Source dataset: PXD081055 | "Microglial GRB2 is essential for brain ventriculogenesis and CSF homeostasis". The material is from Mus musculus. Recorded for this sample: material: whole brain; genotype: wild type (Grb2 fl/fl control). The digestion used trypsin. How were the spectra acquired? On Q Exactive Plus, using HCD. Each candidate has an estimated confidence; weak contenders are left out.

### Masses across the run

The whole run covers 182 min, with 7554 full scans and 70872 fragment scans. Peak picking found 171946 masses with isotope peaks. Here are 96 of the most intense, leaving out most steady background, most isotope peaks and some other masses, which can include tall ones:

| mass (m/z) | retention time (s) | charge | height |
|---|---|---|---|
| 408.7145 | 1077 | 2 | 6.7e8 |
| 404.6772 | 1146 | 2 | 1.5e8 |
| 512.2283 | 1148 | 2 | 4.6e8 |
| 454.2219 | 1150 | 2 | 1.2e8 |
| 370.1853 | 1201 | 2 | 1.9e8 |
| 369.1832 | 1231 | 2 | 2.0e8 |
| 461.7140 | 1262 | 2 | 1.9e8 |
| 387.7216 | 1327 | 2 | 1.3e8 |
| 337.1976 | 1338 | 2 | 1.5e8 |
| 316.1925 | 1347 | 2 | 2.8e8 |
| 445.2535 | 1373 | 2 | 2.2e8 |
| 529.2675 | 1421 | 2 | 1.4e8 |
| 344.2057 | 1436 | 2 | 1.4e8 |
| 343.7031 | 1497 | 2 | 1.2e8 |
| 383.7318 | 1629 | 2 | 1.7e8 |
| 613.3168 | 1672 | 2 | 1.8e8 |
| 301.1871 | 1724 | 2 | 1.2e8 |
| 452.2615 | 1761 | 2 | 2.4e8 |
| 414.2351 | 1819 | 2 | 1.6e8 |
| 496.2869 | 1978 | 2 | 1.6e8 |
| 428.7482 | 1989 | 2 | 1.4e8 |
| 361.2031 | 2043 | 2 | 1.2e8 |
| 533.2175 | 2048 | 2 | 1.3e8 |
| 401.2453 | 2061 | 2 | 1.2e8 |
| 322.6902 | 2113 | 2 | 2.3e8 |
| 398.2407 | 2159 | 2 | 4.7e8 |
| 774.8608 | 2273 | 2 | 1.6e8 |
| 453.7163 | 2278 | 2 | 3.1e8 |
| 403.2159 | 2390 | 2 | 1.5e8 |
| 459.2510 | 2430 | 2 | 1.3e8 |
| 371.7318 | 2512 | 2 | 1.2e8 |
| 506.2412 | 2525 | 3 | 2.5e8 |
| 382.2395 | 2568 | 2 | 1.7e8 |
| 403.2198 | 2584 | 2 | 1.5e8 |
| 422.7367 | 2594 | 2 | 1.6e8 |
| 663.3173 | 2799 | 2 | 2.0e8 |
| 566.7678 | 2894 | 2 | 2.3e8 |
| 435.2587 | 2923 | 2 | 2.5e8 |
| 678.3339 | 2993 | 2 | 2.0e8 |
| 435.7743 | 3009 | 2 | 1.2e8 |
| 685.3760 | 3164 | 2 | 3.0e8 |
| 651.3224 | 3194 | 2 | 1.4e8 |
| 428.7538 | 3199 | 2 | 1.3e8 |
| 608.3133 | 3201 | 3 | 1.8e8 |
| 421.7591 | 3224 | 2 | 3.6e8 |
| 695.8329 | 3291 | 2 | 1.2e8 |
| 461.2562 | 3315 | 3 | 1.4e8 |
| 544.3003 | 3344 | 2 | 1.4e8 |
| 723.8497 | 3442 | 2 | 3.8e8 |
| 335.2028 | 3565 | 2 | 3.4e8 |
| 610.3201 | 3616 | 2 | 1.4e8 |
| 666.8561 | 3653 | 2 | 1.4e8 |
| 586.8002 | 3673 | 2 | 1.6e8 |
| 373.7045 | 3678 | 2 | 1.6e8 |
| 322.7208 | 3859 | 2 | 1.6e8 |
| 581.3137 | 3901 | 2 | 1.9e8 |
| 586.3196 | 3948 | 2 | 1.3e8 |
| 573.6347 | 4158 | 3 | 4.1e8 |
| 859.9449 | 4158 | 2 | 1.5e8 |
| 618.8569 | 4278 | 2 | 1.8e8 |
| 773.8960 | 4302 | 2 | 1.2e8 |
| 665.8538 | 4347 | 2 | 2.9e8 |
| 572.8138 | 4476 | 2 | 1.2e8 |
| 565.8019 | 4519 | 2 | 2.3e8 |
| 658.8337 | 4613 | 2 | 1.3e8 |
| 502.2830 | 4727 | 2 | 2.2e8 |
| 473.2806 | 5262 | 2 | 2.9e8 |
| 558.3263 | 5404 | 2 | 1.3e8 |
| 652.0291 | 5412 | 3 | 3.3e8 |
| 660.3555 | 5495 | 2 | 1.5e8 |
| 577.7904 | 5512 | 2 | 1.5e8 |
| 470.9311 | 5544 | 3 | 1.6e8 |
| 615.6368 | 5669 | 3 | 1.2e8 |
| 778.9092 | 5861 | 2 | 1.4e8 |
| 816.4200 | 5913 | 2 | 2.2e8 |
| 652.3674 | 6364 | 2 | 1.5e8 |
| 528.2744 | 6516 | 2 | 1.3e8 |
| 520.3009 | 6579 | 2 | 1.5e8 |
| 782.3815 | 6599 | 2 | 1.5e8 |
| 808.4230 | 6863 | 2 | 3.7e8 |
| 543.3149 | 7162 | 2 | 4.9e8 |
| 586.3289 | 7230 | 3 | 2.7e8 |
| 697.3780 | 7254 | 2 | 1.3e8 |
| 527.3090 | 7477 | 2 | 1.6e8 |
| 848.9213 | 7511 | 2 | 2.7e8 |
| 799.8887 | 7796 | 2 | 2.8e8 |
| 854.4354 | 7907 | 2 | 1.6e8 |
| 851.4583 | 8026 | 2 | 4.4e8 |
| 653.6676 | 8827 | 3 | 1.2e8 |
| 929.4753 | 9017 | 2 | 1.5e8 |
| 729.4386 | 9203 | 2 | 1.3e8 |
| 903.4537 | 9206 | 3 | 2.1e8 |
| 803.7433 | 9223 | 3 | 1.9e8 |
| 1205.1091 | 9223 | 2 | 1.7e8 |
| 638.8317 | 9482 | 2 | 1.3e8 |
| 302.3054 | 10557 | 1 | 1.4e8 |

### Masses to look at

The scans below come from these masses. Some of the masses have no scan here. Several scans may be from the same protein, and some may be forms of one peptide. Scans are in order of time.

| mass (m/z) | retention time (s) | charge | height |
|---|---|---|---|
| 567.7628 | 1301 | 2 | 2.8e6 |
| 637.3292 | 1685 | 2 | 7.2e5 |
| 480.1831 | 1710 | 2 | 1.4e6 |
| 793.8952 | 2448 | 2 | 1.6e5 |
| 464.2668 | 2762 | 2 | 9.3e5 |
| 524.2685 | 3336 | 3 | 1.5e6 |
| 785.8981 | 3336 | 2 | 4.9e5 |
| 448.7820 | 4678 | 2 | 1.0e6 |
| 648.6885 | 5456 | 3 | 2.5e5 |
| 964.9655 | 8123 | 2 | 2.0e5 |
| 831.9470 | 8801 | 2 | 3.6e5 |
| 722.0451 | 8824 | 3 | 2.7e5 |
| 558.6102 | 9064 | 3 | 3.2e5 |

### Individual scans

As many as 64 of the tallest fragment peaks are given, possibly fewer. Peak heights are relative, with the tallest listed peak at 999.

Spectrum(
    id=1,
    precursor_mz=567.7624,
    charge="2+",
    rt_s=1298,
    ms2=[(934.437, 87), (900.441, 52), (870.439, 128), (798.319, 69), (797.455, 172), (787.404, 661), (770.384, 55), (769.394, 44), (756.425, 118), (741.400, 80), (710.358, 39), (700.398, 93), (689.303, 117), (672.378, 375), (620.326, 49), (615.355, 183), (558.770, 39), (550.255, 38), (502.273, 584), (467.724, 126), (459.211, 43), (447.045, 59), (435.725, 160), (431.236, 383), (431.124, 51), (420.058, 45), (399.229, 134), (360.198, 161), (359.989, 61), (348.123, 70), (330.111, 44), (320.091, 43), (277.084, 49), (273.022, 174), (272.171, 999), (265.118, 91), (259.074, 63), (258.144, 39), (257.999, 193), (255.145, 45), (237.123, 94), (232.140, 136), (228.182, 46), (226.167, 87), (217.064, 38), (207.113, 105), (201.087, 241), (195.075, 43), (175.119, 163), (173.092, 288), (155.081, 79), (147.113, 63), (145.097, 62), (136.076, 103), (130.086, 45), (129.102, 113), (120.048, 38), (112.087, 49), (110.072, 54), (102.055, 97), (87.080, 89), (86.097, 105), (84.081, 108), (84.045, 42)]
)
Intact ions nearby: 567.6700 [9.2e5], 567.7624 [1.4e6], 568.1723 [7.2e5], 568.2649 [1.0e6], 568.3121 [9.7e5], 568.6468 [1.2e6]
Candidate: AEM(ox)N(deam)GLAAQGR
Match probability: 99%
Peak identities: {"y1 +R": 175.12, "y2 +G": 232.14, "y3 +Q": 360.20, "y4 +A": 431.24, "y5 +A": 502.27, "y6 +L": 615.36, "y7 +G": 672.38, "y8 +N(deam)": 787.40, "y9 +M(ox)": 934.44, "y9^2": 467.72, "b2 +AE": 201.09, "b3 +M(ox)": 348.12, "y8-17": 770.38, "y9-64": 870.44, "y9-64^2": 435.73, "y9-17^2": 459.21, "b3-18": 330.11, "a2": 173.09, "EM(ox)-18 internal": 259.07, "EM(ox) internal": 277.08, "M(ox)N(deam)G internal": 320.09, "imm. E-18": 84.05, "imm. L/I": 86.10, "imm. E": 102.06, "imm. R-17": 112.09}

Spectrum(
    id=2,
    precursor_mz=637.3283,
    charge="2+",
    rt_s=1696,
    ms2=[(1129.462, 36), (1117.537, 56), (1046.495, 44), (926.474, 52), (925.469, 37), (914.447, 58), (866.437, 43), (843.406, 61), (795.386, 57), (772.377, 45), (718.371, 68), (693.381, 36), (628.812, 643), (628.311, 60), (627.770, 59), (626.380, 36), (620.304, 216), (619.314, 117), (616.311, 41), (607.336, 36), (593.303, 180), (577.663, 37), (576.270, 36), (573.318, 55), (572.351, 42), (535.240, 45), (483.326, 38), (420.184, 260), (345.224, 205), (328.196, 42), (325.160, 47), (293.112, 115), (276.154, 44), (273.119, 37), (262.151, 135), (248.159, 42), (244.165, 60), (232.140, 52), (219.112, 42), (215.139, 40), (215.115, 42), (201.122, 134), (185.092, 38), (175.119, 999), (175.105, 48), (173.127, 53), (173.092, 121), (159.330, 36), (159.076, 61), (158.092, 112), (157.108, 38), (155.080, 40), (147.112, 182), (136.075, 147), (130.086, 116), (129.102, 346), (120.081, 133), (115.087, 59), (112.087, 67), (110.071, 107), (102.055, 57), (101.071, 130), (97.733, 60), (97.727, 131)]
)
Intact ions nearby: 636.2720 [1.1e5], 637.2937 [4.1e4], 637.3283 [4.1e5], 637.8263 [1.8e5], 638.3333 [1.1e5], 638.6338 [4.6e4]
Candidate: RAEMNGLAAQGR
Match probability: 99%
Peak identities: {"y1 +R": 175.12, "y2 +G": 232.14, "y10": 1046.50, "y11 +A": 1117.54, "b7": 772.38, "b8 +A": 843.41, "b9 +A": 914.45, "y1-18": 157.11, "y1-17": 158.09, "y2-17": 215.12, "p-18^2": 628.31, "p-17^2": 628.81, "imm. Q": 101.07, "imm. E": 102.06, "imm. R-17": 112.09}

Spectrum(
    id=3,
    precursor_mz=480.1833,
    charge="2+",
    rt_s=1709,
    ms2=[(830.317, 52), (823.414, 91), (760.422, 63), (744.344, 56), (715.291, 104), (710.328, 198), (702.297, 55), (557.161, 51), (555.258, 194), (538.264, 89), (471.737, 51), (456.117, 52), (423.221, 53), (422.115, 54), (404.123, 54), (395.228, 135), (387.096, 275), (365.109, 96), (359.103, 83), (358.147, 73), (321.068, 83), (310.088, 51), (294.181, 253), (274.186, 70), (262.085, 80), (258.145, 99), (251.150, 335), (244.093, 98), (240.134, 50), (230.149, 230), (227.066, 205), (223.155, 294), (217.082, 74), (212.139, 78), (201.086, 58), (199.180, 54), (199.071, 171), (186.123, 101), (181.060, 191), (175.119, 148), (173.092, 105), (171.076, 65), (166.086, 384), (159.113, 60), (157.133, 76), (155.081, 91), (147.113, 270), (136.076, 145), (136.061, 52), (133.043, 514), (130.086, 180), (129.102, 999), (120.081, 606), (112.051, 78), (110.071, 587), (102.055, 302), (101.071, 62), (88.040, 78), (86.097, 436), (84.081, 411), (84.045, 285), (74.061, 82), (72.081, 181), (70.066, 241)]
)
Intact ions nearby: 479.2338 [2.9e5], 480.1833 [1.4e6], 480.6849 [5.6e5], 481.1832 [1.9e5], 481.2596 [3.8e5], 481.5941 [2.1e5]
Candidate: EDC(cam)C(cam)TKF
Match probability: 99%
Peak identities: {"y1 +F": 166.09, "y2 +K": 294.18, "y3 +T": 395.23, "y4 +C(cam)": 555.26, "y5 +C(cam)": 715.29, "y5^2": 358.15, "y6 +D": 830.32, "b2-18": 227.07, "b3-18": 387.10, "a1": 102.06, "a2": 217.08, "C(cam)C(cam)T internal": 422.12, "imm. T": 74.06, "imm. E-18": 84.05, "imm. K-17": 84.08, "imm. D": 88.04, "imm. F": 120.08, "imm. C(cam)": 133.04}

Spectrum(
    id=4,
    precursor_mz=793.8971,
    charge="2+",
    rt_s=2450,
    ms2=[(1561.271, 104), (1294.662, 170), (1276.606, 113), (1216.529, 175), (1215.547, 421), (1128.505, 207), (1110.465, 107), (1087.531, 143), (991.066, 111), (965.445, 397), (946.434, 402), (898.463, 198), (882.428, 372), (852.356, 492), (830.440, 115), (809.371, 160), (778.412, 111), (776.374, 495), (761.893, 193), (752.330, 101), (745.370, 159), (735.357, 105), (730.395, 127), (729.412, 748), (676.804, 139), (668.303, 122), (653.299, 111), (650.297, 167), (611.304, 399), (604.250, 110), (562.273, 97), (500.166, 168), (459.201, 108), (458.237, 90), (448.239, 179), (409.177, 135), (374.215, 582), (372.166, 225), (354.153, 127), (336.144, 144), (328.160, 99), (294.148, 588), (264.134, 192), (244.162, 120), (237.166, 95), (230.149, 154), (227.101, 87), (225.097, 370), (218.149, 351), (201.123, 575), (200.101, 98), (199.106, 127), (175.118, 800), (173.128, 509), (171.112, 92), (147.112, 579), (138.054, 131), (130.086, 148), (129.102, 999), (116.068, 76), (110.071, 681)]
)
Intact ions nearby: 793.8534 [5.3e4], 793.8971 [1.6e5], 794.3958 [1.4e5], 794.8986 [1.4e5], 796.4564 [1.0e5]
Candidate: TVAQQIHGTEIDM(ox)K
Match probability: 90%
Peak identities: {"y1 +K": 147.11, "y2 +M(ox)": 294.15, "y3 +D": 409.18, "y7": 809.37, "y8 +H": 946.43, "b2 +TV": 201.12, "b7": 778.41, "y1-18": 129.10, "y1-17": 130.09, "y2-64": 230.15, "y7-64": 745.37, "y8-64": 882.43, "b12-17": 1276.61, "a2": 173.13, "a3": 244.16, "p-64^2": 761.89, "AQQ internal": 328.16, "imm. H": 110.07}

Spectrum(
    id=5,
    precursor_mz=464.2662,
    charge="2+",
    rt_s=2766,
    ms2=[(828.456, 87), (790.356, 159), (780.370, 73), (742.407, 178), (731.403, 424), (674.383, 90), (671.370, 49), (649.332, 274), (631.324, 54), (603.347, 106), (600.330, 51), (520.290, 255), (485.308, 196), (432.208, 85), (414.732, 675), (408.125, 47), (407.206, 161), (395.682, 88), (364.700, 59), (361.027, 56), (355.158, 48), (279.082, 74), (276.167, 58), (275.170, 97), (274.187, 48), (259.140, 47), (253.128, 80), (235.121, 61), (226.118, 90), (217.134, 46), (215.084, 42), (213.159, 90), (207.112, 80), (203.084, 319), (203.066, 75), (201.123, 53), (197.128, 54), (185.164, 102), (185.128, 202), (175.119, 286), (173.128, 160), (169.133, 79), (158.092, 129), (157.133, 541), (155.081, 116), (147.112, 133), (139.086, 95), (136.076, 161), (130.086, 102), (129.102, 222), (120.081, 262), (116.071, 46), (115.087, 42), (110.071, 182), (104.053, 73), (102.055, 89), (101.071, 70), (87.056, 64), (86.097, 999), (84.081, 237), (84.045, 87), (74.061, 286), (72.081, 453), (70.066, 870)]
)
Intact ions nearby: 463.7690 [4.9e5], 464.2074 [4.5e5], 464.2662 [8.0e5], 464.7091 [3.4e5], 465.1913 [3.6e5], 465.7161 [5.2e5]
Candidate: VPGASEVIR
Match probability: 99%
Peak identities: {"y1 +R": 175.12, "y5": 603.35, "y6 +A": 674.38, "y7 +G": 731.40, "y8 +P": 828.46, "y8^2": 414.73, "b2 +VP": 197.13, "y1-17": 158.09, "a2": 169.13, "PG internal": 155.08, "VI-28 internal": 185.16, "VI internal": 213.16, "PGA internal": 226.12, "imm. P": 70.07, "imm. V": 72.08, "imm. E-18": 84.05, "imm. L/I": 86.10, "imm. E": 102.06}
Probably mixed in: M(ox)MEIMTR, charge 2, m/z 464.21; its peaks: y2 276.17, b2 279.08, y3 407.21, b3 408.13, y4 520.29, y5 649.33, y6 780.37

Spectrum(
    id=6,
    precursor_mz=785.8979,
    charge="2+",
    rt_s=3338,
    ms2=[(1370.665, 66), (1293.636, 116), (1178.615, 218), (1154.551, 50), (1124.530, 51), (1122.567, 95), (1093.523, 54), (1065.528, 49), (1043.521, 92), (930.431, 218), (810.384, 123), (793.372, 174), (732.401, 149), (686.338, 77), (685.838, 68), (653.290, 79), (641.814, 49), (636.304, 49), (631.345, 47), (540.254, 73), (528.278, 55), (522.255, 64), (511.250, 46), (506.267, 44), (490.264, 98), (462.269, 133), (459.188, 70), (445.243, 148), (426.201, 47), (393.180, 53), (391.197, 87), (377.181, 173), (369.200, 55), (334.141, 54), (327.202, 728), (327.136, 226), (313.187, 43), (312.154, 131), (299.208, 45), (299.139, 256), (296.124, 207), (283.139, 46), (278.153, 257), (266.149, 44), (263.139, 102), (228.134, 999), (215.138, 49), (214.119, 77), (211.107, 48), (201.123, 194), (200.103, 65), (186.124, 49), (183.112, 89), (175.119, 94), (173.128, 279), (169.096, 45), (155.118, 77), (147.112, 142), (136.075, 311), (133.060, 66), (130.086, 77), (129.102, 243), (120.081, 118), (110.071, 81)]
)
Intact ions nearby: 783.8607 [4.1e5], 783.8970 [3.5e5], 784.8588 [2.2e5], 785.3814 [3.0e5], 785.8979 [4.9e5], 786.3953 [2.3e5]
Against scan 4, this peptide measures about 16.00 Da lighter. The peaks in common include that scan's b2 and y1. Shifted by that mass: that scan's y2 to 278.15, y3 to 393.18, y7 to 793.37, y8 to 930.43.
Candidate: TVAQQIHGTEIDMK
Match probability: 99%
Peak identities: {"y1 +K": 147.11, "y2 +M": 278.15, "y3 +D": 393.18, "y4 +I": 506.27, "y7 +GTE": 793.37, "y8 +H": 930.43, "y9 +I": 1043.52, "y9^2": 522.26, "y12 +AQQ": 1370.67, "y12^2": 685.84, "b2 +TV": 201.12, "b5 +AQQ": 528.28, "b10": 1065.53, "b11 +I": 1178.62, "b12 +D": 1293.64, "y1-18": 129.10, "y1-17": 130.09, "y10-17": 1154.55, "y11-17^2": 641.81, "b2-18": 183.11, "b5-17": 511.25, "a2": 173.13, "imm. H": 110.07, "y12^2 isotope": 686.34}

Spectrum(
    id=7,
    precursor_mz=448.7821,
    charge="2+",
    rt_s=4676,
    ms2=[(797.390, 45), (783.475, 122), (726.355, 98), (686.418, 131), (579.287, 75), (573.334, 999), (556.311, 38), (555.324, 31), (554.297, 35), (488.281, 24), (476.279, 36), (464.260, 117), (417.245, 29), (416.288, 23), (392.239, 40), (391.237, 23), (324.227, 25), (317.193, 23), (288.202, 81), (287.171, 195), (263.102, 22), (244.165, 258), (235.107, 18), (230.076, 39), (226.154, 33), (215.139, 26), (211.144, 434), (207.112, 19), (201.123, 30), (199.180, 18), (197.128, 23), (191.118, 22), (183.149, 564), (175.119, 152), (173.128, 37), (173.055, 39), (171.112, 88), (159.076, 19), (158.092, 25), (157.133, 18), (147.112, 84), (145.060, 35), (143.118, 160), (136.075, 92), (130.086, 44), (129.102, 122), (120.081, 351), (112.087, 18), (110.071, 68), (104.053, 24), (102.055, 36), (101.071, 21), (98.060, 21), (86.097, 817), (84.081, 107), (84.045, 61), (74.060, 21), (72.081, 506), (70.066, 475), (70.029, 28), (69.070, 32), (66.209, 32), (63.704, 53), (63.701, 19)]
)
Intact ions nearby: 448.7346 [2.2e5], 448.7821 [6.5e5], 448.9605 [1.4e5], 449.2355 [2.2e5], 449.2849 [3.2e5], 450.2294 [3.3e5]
Candidate: IPIPTSLR
Match probability: 99%
Peak identities: {"y1 +R": 175.12, "y2 +L": 288.20, "y4 +TS": 476.28, "y5 +P": 573.33, "y5^2": 287.17, "y6 +I": 686.42, "y7 +P": 783.48, "y7^2": 392.24, "b2 +IP": 211.14, "b3 +I": 324.23, "y1-17": 158.09, "y5-18": 555.32, "y5-17": 556.31, "a2": 183.15, "SL-28 internal": 173.13, "SL internal": 201.12, "imm. P": 70.07, "imm. T": 74.06, "imm. L/I": 86.10, "imm. R-17": 112.09}
Probably mixed in: VAFDFAAR, charge 2, m/z 448.74; its peaks: b2 171.11, y3 317.19, y4 464.26, y5 579.29, y6 726.36, y7 797.39

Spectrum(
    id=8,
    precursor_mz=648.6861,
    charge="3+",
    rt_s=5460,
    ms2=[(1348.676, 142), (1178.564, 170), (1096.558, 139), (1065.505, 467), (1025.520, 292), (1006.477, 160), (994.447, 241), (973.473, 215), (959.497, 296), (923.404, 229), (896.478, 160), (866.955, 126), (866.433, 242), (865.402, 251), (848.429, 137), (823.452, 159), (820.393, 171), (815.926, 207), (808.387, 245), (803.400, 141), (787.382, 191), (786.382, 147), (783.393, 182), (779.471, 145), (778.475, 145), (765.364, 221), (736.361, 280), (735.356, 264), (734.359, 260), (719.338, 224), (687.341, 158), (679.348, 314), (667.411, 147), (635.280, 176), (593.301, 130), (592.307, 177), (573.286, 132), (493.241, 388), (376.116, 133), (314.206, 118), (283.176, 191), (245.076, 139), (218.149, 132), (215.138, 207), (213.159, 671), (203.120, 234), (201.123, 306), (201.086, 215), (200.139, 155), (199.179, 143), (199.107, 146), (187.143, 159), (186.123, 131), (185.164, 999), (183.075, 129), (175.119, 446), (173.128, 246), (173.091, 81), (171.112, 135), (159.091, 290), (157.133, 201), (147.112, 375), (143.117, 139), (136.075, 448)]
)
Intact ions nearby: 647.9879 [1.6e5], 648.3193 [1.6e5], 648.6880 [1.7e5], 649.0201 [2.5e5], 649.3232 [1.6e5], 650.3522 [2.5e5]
Candidate: IVTPGKGILAADESVGSMAK
Match probability: 99%
Peak identities: {"y1 +K": 147.11, "y2 +A": 218.15, "y5 +GSM": 493.24, "y6 +V": 592.31, "y7 +S": 679.35, "y8 +E": 808.39, "y9 +D": 923.40, "y10 +A": 994.45, "y12 +LA": 1178.56, "y14 +GI": 1348.68, "y17^2 +PGK": 815.93, "b2 +IV": 213.16, "b3 +T": 314.21, "y2-18": 200.14, "y2-17": 201.12, "a2": 185.16, "PGK internal": 283.18}

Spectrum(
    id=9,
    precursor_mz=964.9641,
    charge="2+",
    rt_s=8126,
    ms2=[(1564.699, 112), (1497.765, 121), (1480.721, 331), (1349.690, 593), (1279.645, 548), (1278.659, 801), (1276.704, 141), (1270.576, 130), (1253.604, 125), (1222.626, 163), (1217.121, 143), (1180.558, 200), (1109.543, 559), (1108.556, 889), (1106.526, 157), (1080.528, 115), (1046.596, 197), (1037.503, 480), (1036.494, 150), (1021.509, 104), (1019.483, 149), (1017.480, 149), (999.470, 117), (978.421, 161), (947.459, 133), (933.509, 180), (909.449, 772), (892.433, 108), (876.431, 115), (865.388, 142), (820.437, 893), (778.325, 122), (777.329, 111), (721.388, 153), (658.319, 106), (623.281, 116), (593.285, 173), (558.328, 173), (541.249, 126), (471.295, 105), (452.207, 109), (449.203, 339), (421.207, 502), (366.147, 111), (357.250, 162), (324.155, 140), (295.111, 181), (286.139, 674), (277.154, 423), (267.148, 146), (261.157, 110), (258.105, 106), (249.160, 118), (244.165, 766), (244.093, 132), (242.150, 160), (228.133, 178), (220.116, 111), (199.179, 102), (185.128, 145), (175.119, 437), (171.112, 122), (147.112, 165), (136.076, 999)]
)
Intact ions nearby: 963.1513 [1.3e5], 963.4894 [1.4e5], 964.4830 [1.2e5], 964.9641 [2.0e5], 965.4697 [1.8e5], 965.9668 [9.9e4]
Candidate: GDLYMAGLAQGMYSNLPK
Match probability: 99%
Peak identities: {"y1 +K": 147.11, "y2 +P": 244.17, "y3 +L": 357.25, "y4 +N": 471.30, "y5 +S": 558.33, "y6 +Y": 721.39, "y8 +GM": 909.45, "y9 +Q": 1037.50, "y10 +A": 1108.56, "y12 +GL": 1278.66, "y13 +A": 1349.69, "y14 +M": 1480.72, "b3 +GDL": 286.14, "b4 +Y": 449.20, "b9": 892.43, "y9-18": 1019.48, "a4": 421.21, "GL internal": 171.11, "LA internal": 185.13, "NL internal": 228.13, "AGL internal": 242.15, "LY-28 internal": 249.16, "LY internal": 277.15, "YM internal": 295.11, "YMA internal": 366.15, "imm. Y": 136.08}

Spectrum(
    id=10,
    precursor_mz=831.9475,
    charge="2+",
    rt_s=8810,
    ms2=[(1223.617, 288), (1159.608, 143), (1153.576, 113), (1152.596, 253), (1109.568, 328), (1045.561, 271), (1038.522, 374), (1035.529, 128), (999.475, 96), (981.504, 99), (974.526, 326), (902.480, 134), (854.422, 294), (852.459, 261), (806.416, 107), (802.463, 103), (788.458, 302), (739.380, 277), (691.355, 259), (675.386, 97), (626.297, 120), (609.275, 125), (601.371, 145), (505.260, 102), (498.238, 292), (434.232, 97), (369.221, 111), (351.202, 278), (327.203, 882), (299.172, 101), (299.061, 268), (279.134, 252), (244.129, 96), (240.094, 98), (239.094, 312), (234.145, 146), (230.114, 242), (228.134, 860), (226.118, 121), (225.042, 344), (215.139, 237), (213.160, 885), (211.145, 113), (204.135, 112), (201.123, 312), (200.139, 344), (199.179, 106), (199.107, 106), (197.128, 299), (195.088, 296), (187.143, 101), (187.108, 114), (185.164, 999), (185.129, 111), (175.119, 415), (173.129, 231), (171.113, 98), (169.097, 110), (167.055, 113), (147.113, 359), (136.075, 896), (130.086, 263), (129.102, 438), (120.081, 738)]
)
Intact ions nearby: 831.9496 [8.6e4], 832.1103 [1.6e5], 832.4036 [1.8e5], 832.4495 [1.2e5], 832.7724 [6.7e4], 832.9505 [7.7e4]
Candidate: VLNLNAGEILQM(ox)FGK
Match probability: 99%
Peak identities: {"y1 +K": 147.11, "y2 +G": 204.14, "y3 +F": 351.20, "y4 +M(ox)": 498.24, "y5 +Q": 626.30, "y6 +L": 739.38, "y7 +I": 852.46, "y8 +E": 981.50, "y9 +G": 1038.52, "y10 +A": 1109.57, "y11 +N": 1223.62, "b2 +VL": 213.16, "b3 +N": 327.20, "y1-18": 129.10, "y1-17": 130.09, "y2-17": 187.11, "y5-17": 609.28, "y6-64": 675.39, "y9-64": 974.53, "y10-64": 1045.56, "y11-64": 1159.61, "a2": 185.16, "LNA internal": 299.17, "imm. F": 120.08}

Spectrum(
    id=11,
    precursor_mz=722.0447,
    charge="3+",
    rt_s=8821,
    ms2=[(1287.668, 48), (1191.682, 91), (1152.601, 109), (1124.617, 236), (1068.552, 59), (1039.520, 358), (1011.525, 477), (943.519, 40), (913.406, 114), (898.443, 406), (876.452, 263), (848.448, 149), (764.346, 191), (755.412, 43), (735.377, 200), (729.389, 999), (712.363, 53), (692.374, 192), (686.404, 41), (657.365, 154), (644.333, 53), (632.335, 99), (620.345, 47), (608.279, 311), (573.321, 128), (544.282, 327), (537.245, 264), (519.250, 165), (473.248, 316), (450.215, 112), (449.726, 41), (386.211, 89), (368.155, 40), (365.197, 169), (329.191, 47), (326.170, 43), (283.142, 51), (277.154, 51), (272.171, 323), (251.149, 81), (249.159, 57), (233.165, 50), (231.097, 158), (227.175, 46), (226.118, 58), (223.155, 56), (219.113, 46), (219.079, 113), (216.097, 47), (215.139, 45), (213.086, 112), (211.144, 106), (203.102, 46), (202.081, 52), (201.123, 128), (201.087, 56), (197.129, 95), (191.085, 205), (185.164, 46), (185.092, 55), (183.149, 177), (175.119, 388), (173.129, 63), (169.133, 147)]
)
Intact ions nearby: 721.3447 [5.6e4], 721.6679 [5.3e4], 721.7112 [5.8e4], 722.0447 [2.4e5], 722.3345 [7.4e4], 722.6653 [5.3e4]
Candidate: no reliable match

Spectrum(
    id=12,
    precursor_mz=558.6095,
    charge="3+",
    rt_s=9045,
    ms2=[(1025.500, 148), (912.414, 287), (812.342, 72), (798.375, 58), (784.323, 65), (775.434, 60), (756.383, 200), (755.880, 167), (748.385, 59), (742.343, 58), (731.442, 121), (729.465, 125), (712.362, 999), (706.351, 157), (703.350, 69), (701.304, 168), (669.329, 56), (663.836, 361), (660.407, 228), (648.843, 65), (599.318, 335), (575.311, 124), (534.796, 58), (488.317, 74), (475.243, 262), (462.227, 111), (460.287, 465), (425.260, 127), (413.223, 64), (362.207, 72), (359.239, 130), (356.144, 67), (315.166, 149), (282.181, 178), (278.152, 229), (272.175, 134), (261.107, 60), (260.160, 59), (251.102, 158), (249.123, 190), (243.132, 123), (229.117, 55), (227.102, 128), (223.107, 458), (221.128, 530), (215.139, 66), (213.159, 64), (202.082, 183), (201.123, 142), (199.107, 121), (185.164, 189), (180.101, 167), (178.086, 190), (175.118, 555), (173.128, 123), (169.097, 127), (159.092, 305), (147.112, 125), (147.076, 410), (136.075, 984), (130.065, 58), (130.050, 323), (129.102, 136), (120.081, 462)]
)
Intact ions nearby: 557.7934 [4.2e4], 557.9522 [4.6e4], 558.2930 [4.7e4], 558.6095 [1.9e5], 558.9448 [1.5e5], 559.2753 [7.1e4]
Candidate: YSPEEIAMATVTALR + a sodium ion in place of a proton (+21.982 Da) (site open)
Match probability: 90%
Peak identities: {"y1 +R": 175.12, "y3 +AL": 359.24, "y4 +T": 460.29, "y6 +TV": 660.41, "y7 +A": 731.44, "y11^2": 599.32, "y12^2 +E": 663.84, "y13^2 +P": 712.36, "y13^3": 475.24, "y14^2 +S": 755.88, "b2 +YS": 251.10, "b7": 812.34, "a2": 223.11, "TV-28 internal": 173.13, "PE-28 internal": 199.11, "TV internal": 201.12, "PE internal": 227.10, "imm. Y": 136.08, "y14^2 isotope": 756.38}

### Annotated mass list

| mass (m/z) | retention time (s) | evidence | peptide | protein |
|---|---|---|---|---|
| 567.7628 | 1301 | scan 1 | AEM(ox)N(deam)GLAAQGR | Aldoc |
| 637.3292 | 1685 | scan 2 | RAEMNGLAAQGR | Aldoc |
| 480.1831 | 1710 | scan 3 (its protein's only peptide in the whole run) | EDC(cam)C(cam)TKF | Gpm6b (rests on one peptide) |
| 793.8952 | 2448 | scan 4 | TVAQQIHGTEIDM(ox)K | Gucy1b1 |
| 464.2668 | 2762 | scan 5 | VPGASEVIR | Nrxn3 |
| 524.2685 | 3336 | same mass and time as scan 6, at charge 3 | TVAQQIHGTEIDMK | Gucy1b1 |
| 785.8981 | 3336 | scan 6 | TVAQQIHGTEIDMK | Gucy1b1 |
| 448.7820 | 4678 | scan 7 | IPIPTSLR | Mrpl14 |
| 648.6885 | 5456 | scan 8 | IVTPGKGILAADESVGSMAK | Aldoc |
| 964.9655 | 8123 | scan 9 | GDLYMAGLAQGMYSNLPK | Nrxn3 |
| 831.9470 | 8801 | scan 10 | VLNLNAGEILQM(ox)FGK | Gucy1b1 |
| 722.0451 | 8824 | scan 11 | unknown | - |
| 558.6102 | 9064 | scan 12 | YSPEEIAMATVTALR + a sodium ion in place of a proton (+21.982 Da) (site open) | Aldoc |

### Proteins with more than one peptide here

- Scans 1, 2, 8 and 12: 4 peptides of Fructose-bisphosphate aldolase C (Aldoc, P05063). These scans cover residues 23-42, 244-258 and 331-342 of its 363 residues.
- Scans 4, 6 and 10: 2 peptides of Guanylate cyclase soluble subunit beta-1 (Gucy1b1, O54865). These scans cover residues 58-72 and 152-165 of its 620 residues.
- Scans 5 and 9: 2 peptides of Neurexin-3 (Nrxn3, Q6P9K9). These scans cover residues 990-1007 and 1482-1490 of its 1571 residues.